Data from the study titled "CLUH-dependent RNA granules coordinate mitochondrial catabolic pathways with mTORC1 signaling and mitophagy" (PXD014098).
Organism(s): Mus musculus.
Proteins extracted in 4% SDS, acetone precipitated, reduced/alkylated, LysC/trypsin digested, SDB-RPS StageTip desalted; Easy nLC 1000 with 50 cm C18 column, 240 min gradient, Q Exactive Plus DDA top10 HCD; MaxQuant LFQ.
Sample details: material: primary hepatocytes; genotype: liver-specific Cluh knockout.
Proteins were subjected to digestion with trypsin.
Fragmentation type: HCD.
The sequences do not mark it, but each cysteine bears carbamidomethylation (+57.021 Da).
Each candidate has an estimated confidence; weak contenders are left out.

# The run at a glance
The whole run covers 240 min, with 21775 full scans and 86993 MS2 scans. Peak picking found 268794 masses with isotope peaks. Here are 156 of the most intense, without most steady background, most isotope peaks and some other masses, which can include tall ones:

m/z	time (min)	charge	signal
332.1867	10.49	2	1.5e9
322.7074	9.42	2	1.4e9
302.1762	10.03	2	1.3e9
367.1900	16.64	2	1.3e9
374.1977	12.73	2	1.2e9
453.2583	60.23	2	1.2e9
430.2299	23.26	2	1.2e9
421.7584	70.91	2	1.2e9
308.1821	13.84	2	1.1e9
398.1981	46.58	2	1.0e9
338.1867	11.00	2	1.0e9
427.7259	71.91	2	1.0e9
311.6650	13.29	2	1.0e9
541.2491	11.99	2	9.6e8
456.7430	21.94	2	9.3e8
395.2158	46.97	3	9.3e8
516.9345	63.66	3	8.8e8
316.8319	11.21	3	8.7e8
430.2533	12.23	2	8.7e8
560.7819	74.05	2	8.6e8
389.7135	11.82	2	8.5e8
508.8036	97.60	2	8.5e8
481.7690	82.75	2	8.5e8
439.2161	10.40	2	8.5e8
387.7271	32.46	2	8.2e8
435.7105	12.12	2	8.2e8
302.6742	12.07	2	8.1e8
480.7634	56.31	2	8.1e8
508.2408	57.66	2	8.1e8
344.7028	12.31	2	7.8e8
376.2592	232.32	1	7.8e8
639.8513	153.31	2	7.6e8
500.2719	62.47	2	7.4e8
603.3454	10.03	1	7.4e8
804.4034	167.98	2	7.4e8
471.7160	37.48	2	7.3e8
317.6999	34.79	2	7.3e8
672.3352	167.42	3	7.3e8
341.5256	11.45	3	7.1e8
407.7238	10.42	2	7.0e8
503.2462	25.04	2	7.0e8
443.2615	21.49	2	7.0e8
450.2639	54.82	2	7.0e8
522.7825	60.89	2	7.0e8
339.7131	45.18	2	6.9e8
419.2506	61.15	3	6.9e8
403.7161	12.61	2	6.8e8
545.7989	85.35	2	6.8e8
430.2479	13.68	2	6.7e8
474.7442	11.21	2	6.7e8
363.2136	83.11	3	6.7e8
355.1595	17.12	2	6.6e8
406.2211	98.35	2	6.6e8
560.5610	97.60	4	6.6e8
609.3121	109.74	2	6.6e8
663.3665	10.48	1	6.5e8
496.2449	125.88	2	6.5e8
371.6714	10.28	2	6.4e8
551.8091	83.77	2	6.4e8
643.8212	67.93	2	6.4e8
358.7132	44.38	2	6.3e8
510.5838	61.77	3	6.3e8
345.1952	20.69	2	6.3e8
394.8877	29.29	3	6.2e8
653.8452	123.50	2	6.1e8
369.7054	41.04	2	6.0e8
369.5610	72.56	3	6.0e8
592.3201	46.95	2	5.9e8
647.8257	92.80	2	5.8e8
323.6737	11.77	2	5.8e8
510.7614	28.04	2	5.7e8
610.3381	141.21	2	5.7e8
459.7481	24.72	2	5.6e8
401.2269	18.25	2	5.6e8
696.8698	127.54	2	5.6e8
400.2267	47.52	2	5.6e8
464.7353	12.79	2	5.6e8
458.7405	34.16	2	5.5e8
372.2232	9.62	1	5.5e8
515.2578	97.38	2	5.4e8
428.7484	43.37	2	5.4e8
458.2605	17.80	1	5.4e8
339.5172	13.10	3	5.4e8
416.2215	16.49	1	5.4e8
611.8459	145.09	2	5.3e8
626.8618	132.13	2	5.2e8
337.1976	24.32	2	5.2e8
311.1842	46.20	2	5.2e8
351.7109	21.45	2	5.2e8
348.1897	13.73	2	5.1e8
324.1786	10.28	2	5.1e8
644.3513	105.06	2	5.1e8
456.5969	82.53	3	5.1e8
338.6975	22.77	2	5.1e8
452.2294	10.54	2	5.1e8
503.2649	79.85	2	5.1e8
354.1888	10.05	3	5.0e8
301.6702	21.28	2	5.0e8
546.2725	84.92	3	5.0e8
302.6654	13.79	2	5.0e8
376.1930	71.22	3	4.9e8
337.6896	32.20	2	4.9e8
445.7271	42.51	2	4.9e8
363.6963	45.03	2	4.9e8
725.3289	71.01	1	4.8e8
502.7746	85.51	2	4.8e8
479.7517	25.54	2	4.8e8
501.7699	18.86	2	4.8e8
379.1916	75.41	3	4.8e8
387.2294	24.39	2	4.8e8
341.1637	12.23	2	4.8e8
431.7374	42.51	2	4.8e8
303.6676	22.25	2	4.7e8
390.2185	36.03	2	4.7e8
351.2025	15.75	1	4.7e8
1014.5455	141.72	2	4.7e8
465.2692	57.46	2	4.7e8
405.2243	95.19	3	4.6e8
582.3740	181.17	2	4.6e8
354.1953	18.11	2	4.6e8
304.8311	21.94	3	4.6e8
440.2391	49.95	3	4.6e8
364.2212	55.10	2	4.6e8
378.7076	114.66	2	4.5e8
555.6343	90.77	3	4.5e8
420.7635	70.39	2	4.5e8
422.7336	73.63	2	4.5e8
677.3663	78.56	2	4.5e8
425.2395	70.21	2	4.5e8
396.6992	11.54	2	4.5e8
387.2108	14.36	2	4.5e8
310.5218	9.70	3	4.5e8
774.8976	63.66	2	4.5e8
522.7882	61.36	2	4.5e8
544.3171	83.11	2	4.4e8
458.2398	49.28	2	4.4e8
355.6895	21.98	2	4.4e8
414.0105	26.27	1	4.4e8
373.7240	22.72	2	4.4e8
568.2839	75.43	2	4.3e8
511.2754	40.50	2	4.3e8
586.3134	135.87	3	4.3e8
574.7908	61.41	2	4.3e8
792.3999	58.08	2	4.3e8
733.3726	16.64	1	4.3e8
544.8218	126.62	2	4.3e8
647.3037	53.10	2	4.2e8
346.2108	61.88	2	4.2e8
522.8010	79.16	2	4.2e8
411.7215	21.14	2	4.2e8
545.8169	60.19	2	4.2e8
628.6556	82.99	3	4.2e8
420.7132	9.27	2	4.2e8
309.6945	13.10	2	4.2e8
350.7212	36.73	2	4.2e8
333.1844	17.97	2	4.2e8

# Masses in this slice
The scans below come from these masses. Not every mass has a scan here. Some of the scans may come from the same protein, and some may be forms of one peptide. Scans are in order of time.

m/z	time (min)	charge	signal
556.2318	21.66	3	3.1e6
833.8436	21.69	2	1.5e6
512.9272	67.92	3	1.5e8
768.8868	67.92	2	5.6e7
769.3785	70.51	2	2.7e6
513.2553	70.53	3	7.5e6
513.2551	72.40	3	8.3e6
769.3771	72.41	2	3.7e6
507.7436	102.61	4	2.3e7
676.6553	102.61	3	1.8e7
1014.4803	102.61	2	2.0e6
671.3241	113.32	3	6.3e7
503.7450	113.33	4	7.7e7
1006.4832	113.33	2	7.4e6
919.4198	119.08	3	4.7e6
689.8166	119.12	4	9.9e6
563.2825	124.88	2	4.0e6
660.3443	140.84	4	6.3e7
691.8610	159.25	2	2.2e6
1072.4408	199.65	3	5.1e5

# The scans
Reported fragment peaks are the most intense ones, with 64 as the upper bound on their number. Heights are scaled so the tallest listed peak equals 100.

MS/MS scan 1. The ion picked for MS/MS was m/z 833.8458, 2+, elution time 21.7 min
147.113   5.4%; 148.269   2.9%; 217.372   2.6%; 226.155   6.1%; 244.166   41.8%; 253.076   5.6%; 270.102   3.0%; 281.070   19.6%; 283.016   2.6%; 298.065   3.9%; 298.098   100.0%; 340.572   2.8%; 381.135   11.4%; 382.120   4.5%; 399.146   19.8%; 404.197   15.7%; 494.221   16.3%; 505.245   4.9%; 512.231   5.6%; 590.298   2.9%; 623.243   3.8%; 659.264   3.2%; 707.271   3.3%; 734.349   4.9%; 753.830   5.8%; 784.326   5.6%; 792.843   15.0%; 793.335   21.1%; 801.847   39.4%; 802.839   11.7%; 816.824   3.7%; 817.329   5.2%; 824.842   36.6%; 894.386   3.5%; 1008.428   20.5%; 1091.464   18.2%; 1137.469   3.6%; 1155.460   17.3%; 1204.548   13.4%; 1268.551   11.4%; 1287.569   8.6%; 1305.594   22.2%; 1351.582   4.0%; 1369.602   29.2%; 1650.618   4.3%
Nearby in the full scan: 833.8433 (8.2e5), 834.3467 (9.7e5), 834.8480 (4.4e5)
Ion assignments: 147.113 y1 | 226.155 y2-H2O | 244.166 y2 | 270.102 a2 | 298.098 b2 | 381.135 b3-H2O | 399.146 b3 | 404.197 y3 | 494.221 b4-H2O | 505.245 y4 | 512.231 b4 | 623.243 b10-H2O^2 | 659.264 b5 | 734.349 y6 | 753.830 y12^2 | 801.847 prec-CH4SO^2 | 824.842 prec-H2O^2 | 894.386 y7 | 1008.428 y8 | 1091.464 y9-CH4SO | 1155.460 y9 | 1204.548 y10-CH4SO | 1268.551 y10 | 1305.594 y11-CH4SO | 1351.582 y11-H2O | 1369.602 y11
Potential peptides:
#1 CHTIM[Oxidation]NCTQTCPK 99%
Source protein: Succinate dehydrogenase [ubiquinone] iron-sulfur subunit, mitochondrial (Sdhb, Q9CQA3)

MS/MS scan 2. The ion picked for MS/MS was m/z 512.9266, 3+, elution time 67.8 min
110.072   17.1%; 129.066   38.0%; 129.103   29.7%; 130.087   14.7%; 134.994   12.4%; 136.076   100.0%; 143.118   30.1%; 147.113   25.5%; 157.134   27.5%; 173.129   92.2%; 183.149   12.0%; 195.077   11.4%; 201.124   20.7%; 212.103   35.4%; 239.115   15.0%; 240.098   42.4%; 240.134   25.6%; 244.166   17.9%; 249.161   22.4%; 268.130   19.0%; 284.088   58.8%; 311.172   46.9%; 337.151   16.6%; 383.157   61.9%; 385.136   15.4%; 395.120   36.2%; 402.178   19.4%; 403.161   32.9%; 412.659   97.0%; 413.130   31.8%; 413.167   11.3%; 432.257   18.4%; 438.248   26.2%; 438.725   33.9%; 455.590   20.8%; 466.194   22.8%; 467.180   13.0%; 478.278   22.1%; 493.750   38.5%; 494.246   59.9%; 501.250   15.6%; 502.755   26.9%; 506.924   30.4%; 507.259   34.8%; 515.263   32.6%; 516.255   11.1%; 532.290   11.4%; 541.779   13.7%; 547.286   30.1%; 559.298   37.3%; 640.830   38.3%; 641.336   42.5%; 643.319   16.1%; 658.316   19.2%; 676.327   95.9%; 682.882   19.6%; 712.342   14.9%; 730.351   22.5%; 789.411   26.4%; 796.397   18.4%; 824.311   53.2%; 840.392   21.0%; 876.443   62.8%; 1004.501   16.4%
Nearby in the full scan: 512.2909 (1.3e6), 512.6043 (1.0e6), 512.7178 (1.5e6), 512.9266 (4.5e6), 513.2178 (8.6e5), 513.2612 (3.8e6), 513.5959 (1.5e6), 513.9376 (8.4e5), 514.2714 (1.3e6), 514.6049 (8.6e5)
Ion assignments: 129.103 y1-H2O | 130.087 y1-NH3 | 136.076 imm(Y) | 147.113 y1 | 173.129 internal-SI-CO | 201.124 internal-SI | 239.115 b2-H2O | 240.098 b2-NH3 | 402.178 b3-H2O | 403.161 b3-NH3 | 432.257 y3 | 438.725 y7^2 | 493.750 y8-H2O^2 | 494.246 y8-NH3^2 | 502.755 y8^2 | 506.924 prec-H2O^3 | 507.259 prec-H2O^3+i | 515.263 b4-H2O | 547.286 y4 | 559.298 y9^2 | 640.830 y10^2 | 641.336 y10^2+i | 643.319 b5-H2O | 658.316 y5-H2O | 676.327 y5 | 730.351 b6-H2O | 789.411 y6 | 876.443 y7 | 1004.501 y8
Potential peptides:
#1 QQYLQSIEDREK 99%
Source protein: Succinate dehydrogenase [ubiquinone] iron-sulfur subunit, mitochondrial (Sdhb, Q9CQA3)

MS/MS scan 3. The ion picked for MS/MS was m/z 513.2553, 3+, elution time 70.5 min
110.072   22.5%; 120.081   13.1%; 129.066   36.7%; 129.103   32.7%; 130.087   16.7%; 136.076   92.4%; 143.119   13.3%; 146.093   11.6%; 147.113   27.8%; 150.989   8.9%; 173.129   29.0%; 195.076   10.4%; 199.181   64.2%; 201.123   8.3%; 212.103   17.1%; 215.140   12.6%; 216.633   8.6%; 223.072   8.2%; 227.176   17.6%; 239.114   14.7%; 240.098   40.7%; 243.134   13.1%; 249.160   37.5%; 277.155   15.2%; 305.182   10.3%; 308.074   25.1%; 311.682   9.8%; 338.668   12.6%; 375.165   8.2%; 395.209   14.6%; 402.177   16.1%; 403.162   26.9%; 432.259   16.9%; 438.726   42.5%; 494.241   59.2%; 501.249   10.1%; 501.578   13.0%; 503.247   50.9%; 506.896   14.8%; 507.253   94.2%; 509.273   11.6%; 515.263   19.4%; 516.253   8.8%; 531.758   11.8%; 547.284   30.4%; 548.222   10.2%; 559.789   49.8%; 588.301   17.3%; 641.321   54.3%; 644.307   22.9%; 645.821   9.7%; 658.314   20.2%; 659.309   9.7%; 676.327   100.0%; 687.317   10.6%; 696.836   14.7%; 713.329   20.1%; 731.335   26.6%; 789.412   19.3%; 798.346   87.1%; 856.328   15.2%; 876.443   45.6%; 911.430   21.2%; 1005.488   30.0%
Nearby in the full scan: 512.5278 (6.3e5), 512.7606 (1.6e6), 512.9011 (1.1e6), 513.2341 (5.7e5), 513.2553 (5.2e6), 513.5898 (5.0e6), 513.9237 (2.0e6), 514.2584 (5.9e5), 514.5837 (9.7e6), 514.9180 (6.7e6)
Relative to scan 2, this peptide measures about 0.99 Da heavier. Shared peaks include scan 2's y1, y3, y4, y5, y6, y7 and y7^2. Shifted by that mass, divided by the ion's charge: scan 2's y8 to 1005.488, y8^2 to 503.247, y9^2 to 559.789, y10^2 to 641.321.
Ion assignments: 129.103 y1-H2O | 130.087 y1-NH3 | 136.076 imm(Y) | 147.113 y1 | 173.129 internal-SI-CO | 201.123 internal-SI | 215.140 internal-LQ[Deamidated]-CO | 216.633 y3^2 | 239.114 b2-H2O | 240.098 b2-NH3 | 243.134 internal-LQ[Deamidated] | 249.160 internal-YL-CO | 277.155 internal-YL | 338.668 y5^2 | 395.209 y6^2 | 402.177 b3-H2O | 403.162 b3-NH3 | 432.259 y3 | 438.726 y7^2 | 494.241 y8-H2O^2 | 503.247 y8^2 | 507.253 prec-H2O^3 | 515.263 b4-H2O | 547.284 y4 | 559.789 y9^2 | 641.321 y10^2 | 644.307 b5-H2O | 658.314 y5-H2O | 676.327 y5 | 687.317 b11-H2O^2 | 696.836 y11-NH3^2 | 731.335 b6-H2O | 789.412 y6 | 876.443 y7 | 1005.488 y8
Potential peptides:
#1 QQYLQ[Deamidated]SIEDREK 99%
Source protein: Succinate dehydrogenase [ubiquinone] iron-sulfur subunit, mitochondrial (Sdhb, Q9CQA3)

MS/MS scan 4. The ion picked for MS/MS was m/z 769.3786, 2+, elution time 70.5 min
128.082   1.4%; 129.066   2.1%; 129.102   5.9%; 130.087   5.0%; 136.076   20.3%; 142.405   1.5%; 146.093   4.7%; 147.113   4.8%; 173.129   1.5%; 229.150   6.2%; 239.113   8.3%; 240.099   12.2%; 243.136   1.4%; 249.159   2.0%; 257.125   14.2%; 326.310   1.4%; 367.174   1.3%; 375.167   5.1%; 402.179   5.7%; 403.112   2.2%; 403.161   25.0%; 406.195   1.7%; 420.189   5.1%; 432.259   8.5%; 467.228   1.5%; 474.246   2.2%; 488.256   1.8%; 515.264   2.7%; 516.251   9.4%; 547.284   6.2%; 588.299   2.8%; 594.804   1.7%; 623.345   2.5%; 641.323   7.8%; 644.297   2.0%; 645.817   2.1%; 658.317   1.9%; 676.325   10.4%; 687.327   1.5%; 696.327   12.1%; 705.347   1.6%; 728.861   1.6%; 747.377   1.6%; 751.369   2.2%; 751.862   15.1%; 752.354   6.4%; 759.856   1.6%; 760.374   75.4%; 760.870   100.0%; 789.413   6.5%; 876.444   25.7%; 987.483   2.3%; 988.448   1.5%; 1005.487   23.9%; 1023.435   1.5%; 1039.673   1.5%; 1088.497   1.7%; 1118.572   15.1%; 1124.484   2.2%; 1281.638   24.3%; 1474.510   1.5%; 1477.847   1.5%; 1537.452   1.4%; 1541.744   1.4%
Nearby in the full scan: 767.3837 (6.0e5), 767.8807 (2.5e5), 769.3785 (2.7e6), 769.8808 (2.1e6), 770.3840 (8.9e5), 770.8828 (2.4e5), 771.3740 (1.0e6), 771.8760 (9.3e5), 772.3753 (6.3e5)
Same neutral mass as scan 3, in a different charge state and at about the same time. The peaks in common include that scan's y1, y3, y4, y5, y6, y7, y8 and y10^2.
Ion assignments: 129.102 y1-H2O | 130.087 y1-NH3 | 136.076 imm(Y) | 147.113 y1 | 239.113 b2-H2O | 240.099 b2-NH3 | 243.136 internal-LQ[Deamidated] | 257.125 b2 | 402.179 b3-H2O | 403.161 b3-NH3 | 420.189 b3 | 432.259 y3 | 515.264 b4-H2O | 516.251 b4-NH3 | 547.284 y4 | 641.323 y10^2 | 658.317 y5-H2O | 676.325 y5 | 687.327 b11-H2O^2 | 696.327 b11^2 | 705.347 y11^2 | 760.374 prec-H2O^2 | 760.870 prec-NH3^2 | 789.413 y6 | 876.444 y7 | 987.483 y8-H2O | 1005.487 y8 | 1088.497 b9-H2O | 1118.572 y9 | 1281.638 y10
Potential peptides:
#1 QQYLQ[Deamidated]SIEDREK 99%
Source protein: Succinate dehydrogenase [ubiquinone] iron-sulfur subunit, mitochondrial (Sdhb, Q9CQA3)

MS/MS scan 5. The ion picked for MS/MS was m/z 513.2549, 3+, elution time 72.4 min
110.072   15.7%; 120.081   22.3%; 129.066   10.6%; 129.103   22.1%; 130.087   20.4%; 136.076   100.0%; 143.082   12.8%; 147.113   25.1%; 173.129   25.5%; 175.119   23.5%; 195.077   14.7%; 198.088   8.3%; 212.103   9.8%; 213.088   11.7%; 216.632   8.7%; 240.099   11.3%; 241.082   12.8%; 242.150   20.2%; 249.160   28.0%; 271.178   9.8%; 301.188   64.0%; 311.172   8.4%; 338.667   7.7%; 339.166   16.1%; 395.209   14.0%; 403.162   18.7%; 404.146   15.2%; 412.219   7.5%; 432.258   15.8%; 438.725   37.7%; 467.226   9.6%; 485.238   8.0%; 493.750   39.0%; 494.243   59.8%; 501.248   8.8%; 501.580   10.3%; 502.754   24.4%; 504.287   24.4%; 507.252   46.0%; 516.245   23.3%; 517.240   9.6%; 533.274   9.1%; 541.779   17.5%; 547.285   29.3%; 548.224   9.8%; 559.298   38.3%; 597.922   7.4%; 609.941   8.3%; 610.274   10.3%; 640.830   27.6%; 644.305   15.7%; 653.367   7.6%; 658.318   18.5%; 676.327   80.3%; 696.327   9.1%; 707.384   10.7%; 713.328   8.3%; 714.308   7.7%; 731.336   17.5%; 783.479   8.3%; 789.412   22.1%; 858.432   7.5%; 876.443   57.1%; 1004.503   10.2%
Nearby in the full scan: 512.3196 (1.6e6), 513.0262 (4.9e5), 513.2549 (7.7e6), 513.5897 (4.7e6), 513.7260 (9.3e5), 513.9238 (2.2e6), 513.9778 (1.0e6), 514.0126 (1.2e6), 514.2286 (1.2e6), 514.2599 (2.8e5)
The same neutral mass as scan 4, in a different charge state, but 2 min later. A modification may sit on another residue here, which would move the fragments between the two sites. The peaks in common include scan 4's b11^2, y1, y3, y4, y5, y6 and y7.
Ion assignments: 129.103 y1-H2O | 130.087 y1-NH3 | 136.076 imm(Y) | 147.113 y1 | 216.632 y3^2 | 240.099 b2-H2O | 241.082 b2-NH3 | 242.150 internal-LQ | 338.667 y5^2 | 395.209 y6^2 | 403.162 b3-H2O | 404.146 b3-NH3 | 432.258 y3 | 438.725 y7^2 | 493.750 y8-H2O^2 | 494.243 y8-NH3^2 | 502.754 y8^2 | 507.252 prec-H2O^3 | 516.245 b4-H2O | 547.285 y4 | 559.298 y9^2 | 640.830 y10^2 | 644.305 b5-H2O | 658.318 y5-H2O | 676.327 y5 | 696.327 b11^2 | 731.336 b6-H2O | 789.412 y6 | 858.432 y7-H2O | 876.443 y7 | 1004.503 y8
Potential peptides:
#1 QQ[Deamidated]YLQSIEDREK 85%
#2 Q[Deamidated]QYLQSIEDREK 15%
Positional isomers that this scan does not fully resolve.
Source protein: Succinate dehydrogenase [ubiquinone] iron-sulfur subunit, mitochondrial (Sdhb, Q9CQA3)

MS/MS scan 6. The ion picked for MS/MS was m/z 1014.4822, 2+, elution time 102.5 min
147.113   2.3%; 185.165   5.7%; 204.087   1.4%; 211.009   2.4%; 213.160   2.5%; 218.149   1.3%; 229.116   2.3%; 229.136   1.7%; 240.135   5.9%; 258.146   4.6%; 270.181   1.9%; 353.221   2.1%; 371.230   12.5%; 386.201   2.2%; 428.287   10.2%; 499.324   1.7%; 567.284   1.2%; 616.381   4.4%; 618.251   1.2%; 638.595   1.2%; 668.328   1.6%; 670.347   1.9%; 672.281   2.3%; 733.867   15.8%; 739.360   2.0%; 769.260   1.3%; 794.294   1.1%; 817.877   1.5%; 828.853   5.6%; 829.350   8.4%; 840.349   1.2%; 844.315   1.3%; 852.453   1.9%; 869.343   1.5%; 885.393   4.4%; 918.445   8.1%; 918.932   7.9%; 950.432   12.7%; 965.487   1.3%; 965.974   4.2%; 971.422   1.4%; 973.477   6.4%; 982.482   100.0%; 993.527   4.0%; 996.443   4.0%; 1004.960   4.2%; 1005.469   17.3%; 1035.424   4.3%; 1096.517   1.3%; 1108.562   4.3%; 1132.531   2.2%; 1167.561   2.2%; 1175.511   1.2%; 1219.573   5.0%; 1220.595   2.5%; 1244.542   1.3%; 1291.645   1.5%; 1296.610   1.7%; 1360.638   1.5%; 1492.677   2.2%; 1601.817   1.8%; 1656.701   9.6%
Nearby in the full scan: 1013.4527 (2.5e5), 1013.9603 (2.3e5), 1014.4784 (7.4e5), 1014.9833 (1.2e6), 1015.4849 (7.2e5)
Ion assignments: 147.113 y1 | 218.149 y2 | 616.381 y5 | 733.867 y12^2 | 840.349 b13-H2O^2 | 971.422 b8-CH4SO | 982.482 prec-CH4SO^2 | 993.527 y8 | 1005.469 prec-H2O^2 | 1035.424 b8 | 1108.562 y9
Potential peptides:
#1 WM[Oxidation]IDSRDDFTEERLAK 90%
Source protein: Succinate dehydrogenase [ubiquinone] iron-sulfur subunit, mitochondrial (Sdhb, Q9CQA3)

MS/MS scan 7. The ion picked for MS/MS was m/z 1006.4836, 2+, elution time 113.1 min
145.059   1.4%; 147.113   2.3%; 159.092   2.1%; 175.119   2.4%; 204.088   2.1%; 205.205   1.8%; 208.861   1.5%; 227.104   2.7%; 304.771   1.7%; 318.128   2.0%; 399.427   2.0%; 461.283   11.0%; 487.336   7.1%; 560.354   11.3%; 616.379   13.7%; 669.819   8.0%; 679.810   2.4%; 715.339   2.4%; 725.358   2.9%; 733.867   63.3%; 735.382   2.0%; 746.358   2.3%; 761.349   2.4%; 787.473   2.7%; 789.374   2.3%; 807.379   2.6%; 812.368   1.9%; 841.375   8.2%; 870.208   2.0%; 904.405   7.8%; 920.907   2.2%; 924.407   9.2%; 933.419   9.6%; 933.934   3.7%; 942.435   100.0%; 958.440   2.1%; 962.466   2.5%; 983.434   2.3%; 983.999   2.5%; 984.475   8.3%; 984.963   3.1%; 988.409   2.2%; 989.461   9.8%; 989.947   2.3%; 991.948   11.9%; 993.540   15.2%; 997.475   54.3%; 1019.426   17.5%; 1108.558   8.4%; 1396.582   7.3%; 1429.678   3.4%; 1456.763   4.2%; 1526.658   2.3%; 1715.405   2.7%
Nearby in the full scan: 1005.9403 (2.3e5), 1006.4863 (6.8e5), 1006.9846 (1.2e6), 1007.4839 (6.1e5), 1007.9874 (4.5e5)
Compared with scan 6, this peptide measures about 16.00 Da lighter. Recurring here: scan 6's y1, y5, y8, y9 and y12^2. Moved by the same mass: that scan's b8 to 1019.426.
Ion assignments: 147.113 y1 | 159.092 imm(W) | 318.128 b2 | 487.336 y4 | 616.379 y5 | 725.358 y12-NH3^2 | 733.867 y12^2 | 789.374 b6 | 841.375 b13^2 | 904.405 b7 | 993.540 y8 | 997.475 prec-H2O^2 | 1019.426 b8 | 1108.558 y9 | 1396.582 b11
Potential peptides:
#1 WMIDSRDDFTEERLAK 99%
Source protein: Succinate dehydrogenase [ubiquinone] iron-sulfur subunit, mitochondrial (Sdhb, Q9CQA3)

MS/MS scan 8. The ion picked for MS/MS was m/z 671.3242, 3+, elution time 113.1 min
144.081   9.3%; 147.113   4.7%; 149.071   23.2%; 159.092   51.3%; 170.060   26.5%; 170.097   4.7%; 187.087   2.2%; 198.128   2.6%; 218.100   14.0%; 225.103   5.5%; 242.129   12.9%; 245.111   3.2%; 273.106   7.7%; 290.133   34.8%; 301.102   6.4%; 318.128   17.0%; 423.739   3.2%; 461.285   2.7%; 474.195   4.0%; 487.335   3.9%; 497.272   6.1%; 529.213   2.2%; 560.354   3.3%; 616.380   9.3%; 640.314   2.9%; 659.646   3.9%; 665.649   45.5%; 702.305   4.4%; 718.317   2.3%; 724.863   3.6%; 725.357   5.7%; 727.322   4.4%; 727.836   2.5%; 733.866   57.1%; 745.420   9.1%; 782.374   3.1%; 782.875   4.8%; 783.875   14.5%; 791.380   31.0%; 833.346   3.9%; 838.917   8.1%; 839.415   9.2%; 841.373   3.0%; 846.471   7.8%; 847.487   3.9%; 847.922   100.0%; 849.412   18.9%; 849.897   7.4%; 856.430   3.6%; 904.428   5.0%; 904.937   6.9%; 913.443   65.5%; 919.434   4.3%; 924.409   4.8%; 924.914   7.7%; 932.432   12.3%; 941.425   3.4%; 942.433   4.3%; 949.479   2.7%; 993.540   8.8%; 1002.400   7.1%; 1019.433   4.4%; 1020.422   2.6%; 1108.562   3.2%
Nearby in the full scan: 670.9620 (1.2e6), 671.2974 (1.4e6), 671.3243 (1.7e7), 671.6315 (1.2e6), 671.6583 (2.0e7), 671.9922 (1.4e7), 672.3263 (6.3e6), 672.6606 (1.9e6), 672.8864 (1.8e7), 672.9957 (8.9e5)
Same neutral mass as scan 7, at another charge and at about the same time. The peaks in common include that scan's b8, b13^2, y1, y4, y5, y8, y9 and y12^2.
Ion assignments: 147.113 y1 | 159.092 imm(W) | 290.133 a2 | 318.128 b2 | 423.739 y7^2 | 474.195 internal-DSRD | 487.335 y4 | 497.272 y8^2 | 616.380 y5 | 665.649 prec-NH3^3 | 724.863 y12-H2O^2 | 725.357 y12-NH3^2 | 733.866 y12^2 | 745.420 y6 | 782.374 y13-H2O^2 | 782.875 y13-H2O^2+i | 791.380 y13^2 | 838.917 y14-H2O^2 | 839.415 y14-NH3^2 | 841.373 b13^2 | 846.471 y7 | 847.922 y14^2 | 904.937 y15-NH3^2 | 913.443 y15^2 | 924.914 b15-NH3^2 | 993.540 y8 | 1002.400 b8-NH3 | 1019.433 b8 | 1108.562 y9
Potential peptides:
#1 WMIDSRDDFTEERLAK 99%
Source protein: Succinate dehydrogenase [ubiquinone] iron-sulfur subunit, mitochondrial (Sdhb, Q9CQA3)

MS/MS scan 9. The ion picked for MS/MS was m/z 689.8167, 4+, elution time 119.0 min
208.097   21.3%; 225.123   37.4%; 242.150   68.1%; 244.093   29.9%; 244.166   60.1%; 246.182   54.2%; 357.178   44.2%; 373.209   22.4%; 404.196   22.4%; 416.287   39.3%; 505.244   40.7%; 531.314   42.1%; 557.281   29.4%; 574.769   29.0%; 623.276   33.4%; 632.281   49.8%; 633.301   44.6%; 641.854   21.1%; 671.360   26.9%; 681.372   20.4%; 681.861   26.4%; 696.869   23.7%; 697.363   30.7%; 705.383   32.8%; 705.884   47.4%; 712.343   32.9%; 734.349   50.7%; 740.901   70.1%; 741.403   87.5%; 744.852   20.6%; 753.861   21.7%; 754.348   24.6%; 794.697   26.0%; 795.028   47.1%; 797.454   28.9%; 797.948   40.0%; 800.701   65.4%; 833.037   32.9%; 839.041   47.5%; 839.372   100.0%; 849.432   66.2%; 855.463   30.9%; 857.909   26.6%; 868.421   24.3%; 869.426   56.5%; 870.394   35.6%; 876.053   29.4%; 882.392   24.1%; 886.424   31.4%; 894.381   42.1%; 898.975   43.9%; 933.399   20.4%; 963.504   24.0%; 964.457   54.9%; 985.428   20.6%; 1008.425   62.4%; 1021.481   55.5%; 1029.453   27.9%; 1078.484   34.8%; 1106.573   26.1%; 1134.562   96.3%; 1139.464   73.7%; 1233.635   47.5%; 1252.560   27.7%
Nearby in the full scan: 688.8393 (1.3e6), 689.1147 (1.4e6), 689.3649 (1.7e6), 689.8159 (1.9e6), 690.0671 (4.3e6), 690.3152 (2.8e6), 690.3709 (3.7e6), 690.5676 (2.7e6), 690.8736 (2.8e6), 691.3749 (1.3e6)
Relative to scan 1, the neutral mass is about 1089.56 Da heavier. Shared peaks include that scan's y2, y3, y4, y6, y7 and y8.
Ion assignments: 225.123 b2-NH3 | 242.150 b2 | 244.166 y2 | 357.178 b3 | 404.196 y3 | 505.244 y4 | 633.301 y5 | 734.349 y6 | 800.701 y19^3 | 839.041 y20^3 | 839.372 y20^3+i | 894.381 y7 | 985.428 y15^2 | 1008.425 y8 | 1078.484 y17^2 | 1106.573 b9 | 1139.464 y9 | 1252.560 y10
Potential peptides:
#1 LQDPFSVYRCHTIMNCTQTCPK 99%
Source protein: Succinate dehydrogenase [ubiquinone] iron-sulfur subunit, mitochondrial (Sdhb, Q9CQA3)

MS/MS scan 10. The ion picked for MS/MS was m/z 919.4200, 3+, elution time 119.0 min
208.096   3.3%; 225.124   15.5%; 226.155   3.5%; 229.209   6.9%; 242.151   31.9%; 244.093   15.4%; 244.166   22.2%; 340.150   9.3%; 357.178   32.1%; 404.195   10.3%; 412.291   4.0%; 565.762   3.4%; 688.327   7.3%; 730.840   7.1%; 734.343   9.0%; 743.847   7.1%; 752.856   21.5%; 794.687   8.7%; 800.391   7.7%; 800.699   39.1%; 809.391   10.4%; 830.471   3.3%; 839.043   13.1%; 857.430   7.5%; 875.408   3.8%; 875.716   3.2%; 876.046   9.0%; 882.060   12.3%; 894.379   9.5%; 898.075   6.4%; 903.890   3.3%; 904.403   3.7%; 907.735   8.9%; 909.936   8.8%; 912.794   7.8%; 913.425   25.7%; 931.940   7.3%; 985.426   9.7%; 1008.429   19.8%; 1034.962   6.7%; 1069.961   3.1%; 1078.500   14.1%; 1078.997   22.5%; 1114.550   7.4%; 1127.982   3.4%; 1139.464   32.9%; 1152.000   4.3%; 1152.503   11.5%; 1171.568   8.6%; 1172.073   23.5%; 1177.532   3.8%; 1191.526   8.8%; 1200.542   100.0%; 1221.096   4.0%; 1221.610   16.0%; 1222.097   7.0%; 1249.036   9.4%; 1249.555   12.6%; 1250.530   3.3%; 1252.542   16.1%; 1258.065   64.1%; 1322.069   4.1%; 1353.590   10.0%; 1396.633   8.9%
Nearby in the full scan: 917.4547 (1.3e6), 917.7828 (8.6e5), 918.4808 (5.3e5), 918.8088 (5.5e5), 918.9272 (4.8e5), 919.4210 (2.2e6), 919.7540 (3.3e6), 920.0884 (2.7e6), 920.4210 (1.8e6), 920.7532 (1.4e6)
The same neutral mass as scan 9, at another charge and at about the same time. The peaks in common include that scan's y6, y7, y8, y9, y10, y15^2, y17^2 and y19^3.
Ion assignments: 225.124 b2-NH3 | 226.155 y2-H2O | 242.151 b2 | 244.093 internal-QD | 244.166 y2 | 340.150 b3-NH3 | 357.178 b3 | 404.195 y3 | 688.327 b6 | 734.343 y6 | 743.847 b12-H2O^2 | 752.856 b12^2 | 800.391 b13-H2O^2 | 800.699 y19^3 | 809.391 b13^2 | 894.379 y7 | 903.890 y14^2 | 913.425 prec-H2O^3 | 931.940 b15^2 | 985.426 y15^2 | 1008.429 y8 | 1034.962 y16^2 | 1069.961 y17-NH3^2 | 1078.500 y17^2 | 1078.997 y17^2+i | 1139.464 y9 | 1152.000 y18^2 | 1152.503 y18^2+i | 1191.526 y19-H2O^2 | 1200.542 y19^2 | 1249.036 y20-H2O^2 | 1249.555 b10-NH3 | 1252.542 y10 | 1258.065 y20^2 | 1322.069 y21^2 | 1353.590 y11
Potential peptides:
#1 LQDPFSVYRCHTIMNCTQTCPK 99%
Source protein: Succinate dehydrogenase [ubiquinone] iron-sulfur subunit, mitochondrial (Sdhb, Q9CQA3)

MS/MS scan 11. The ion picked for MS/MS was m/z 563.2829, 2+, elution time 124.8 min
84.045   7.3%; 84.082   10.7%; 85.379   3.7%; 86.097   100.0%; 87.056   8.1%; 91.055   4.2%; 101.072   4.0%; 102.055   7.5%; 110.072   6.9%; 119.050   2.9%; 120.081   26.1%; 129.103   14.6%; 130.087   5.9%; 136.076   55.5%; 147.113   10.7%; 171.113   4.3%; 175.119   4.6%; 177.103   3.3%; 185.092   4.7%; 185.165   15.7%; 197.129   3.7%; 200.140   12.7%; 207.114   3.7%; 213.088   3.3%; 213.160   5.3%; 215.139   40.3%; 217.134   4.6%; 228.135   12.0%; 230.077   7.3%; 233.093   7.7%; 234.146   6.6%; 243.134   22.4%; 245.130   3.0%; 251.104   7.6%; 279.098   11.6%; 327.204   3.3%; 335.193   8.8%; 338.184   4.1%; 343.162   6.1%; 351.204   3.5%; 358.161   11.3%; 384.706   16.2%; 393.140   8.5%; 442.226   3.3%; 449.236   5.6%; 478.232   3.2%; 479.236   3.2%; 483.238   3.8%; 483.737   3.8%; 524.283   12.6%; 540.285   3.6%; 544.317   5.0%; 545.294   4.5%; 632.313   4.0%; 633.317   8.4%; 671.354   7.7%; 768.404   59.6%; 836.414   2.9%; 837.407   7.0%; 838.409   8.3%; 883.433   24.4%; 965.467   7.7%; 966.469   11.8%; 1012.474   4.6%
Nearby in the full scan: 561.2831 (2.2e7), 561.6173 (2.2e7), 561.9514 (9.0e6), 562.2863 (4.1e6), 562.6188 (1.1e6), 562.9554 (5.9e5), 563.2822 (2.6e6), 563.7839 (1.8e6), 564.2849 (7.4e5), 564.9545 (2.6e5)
Ion assignments: 86.097 imm(L/I) | 120.081 imm(F) | 136.076 imm(Y) | 175.119 y1 | 185.092 internal-DP-CO | 213.088 internal-DP | 215.139 a2 | 217.134 internal-PF-CO | 243.134 b2 | 245.130 internal-PF | 338.184 y2 | 358.161 b3 | 384.706 y6^2 | 524.283 y4 | 671.354 y5 | 768.404 y6 | 883.433 y7 | 1012.474 y8
Potential peptides:
#1 LQ[Deamidated]DPFSVYR 99%
Source protein: Succinate dehydrogenase [ubiquinone] iron-sulfur subunit, mitochondrial (Sdhb, Q9CQA3)

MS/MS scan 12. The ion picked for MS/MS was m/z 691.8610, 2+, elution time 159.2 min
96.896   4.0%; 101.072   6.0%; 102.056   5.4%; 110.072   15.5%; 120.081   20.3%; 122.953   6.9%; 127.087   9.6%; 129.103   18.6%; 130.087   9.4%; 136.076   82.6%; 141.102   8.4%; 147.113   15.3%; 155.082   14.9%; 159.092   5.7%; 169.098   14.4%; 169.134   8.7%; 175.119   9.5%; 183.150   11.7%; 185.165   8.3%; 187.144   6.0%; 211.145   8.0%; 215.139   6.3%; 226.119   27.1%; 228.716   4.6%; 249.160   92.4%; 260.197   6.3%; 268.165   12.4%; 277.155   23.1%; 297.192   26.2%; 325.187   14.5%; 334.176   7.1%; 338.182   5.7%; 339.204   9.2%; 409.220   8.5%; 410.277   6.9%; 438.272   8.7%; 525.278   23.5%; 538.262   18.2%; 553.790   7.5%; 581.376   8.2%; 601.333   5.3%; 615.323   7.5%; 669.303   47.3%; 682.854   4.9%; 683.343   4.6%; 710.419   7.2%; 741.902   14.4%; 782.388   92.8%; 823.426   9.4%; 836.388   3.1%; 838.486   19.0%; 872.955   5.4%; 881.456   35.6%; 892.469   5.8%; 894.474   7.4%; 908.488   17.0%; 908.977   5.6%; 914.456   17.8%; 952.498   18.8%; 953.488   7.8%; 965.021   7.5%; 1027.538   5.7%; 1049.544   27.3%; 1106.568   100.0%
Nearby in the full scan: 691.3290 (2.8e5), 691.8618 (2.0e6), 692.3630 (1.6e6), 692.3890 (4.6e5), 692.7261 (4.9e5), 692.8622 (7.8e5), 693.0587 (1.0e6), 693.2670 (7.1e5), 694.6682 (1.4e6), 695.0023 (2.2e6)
Ion assignments: 127.087 internal-GP-CO | 136.076 imm(Y) | 141.102 internal-PA-CO | 155.082 internal-GP | 169.098 internal-PA | 175.119 y1 | 226.119 internal-GPA | 249.160 a2 | 268.165 internal-LGP | 277.155 b2 | 325.187 internal-GPAV | 334.176 b3 | 338.182 y2 | 339.204 internal-LGPA | 409.220 y3 | 525.278 y9^2 | 538.262 y4 | 553.790 y10^2 | 601.333 b6 | 669.303 y5 | 682.854 prec-H2O^2 | 683.343 prec-NH3^2 | 782.388 y6 | 881.456 y7 | 952.498 y8 | 1027.538 b10-H2O | 1049.544 y9 | 1106.568 y10
Potential peptides:
#1 YLGPAVLMQ[Deamidated]AYR 99%
Source protein: Succinate dehydrogenase [ubiquinone] iron-sulfur subunit, mitochondrial (Sdhb, Q9CQA3)

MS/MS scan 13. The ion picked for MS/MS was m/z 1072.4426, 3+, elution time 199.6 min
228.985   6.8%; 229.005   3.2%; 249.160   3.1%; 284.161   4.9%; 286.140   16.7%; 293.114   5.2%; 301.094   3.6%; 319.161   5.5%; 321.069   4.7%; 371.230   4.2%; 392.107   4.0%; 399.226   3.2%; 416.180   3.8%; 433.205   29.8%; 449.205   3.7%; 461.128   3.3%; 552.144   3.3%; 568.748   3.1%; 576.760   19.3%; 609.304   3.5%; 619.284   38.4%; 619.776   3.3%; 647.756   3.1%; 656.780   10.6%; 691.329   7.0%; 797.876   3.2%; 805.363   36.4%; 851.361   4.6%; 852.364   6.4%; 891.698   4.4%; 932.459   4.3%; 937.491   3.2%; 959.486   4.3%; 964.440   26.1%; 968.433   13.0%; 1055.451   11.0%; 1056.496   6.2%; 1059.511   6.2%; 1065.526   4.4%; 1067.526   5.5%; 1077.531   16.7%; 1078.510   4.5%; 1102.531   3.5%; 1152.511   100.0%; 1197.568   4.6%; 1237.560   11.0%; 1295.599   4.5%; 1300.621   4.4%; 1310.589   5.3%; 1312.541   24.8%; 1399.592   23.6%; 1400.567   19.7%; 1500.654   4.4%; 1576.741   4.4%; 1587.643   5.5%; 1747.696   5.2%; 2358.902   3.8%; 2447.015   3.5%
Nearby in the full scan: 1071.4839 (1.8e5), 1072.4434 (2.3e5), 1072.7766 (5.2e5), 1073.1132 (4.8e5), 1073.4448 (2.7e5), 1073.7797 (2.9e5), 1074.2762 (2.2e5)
Ion assignments: 286.140 b3 | 293.114 internal-YE | 319.161 y3 | 321.069 internal-CC | 371.230 a4 | 392.107 internal-CAC | 399.226 b4 | 416.180 y4-NH3 | 433.205 y4 | 449.205 internal-DGLY | 576.760 y9^2 | 619.284 y5 | 656.780 y10^2 | 691.329 b6 | 805.363 y6 | 851.361 b7 | 964.440 b8 | 968.433 y7 | 1055.451 y8 | 1059.511 b9-H2O | 1077.531 b9 | 1152.511 y9 | 1237.560 b10 | 1312.541 y10 | 1587.643 y13 | 1747.696 y14
Potential peptides:
#1 LDGLYECILCACCSTSCPSYWWNGDK 99%
Source protein: Succinate dehydrogenase [ubiquinone] iron-sulfur subunit, mitochondrial (Sdhb, Q9CQA3)

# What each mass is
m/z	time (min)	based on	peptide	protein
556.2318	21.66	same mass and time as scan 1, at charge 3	CHTIM[Oxidation]NCTQTCPK	Sdhb
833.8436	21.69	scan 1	CHTIM[Oxidation]NCTQTCPK	Sdhb
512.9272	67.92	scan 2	QQYLQSIEDREK	Sdhb
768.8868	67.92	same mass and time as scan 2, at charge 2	QQYLQSIEDREK	Sdhb
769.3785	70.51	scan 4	QQYLQ[Deamidated]SIEDREK	Sdhb
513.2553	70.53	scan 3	QQYLQ[Deamidated]SIEDREK	Sdhb
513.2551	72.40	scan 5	QQ[Deamidated]YLQSIEDREK (site uncertain)	Sdhb
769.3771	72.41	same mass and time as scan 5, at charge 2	QQ[Deamidated]YLQSIEDREK (site uncertain)	Sdhb
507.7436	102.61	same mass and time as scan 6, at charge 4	WM[Oxidation]IDSRDDFTEERLAK	Sdhb
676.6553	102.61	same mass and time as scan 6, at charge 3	WM[Oxidation]IDSRDDFTEERLAK	Sdhb
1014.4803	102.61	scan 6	WM[Oxidation]IDSRDDFTEERLAK	Sdhb
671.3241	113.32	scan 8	WMIDSRDDFTEERLAK	Sdhb
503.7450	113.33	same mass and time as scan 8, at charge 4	WMIDSRDDFTEERLAK	Sdhb
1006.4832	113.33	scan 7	WMIDSRDDFTEERLAK	Sdhb
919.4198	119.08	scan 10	LQDPFSVYRCHTIMNCTQTCPK	Sdhb
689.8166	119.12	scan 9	LQDPFSVYRCHTIMNCTQTCPK	Sdhb
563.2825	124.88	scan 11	LQ[Deamidated]DPFSVYR	Sdhb
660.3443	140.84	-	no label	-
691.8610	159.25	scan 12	YLGPAVLMQ[Deamidated]AYR	Sdhb
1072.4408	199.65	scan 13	LDGLYECILCACCSTSCPSYWWNGDK	Sdhb

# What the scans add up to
- Scans 1, 2, 3, 4, 5, 6, 7, 8, 9, 10, 11, 12 and 13: 7 peptides of Succinate dehydrogenase [ubiquinone] iron-sulfur subunit, mitochondrial (Sdhb, Q9CQA3). These scans cover residues 170-257 of its 282 residues.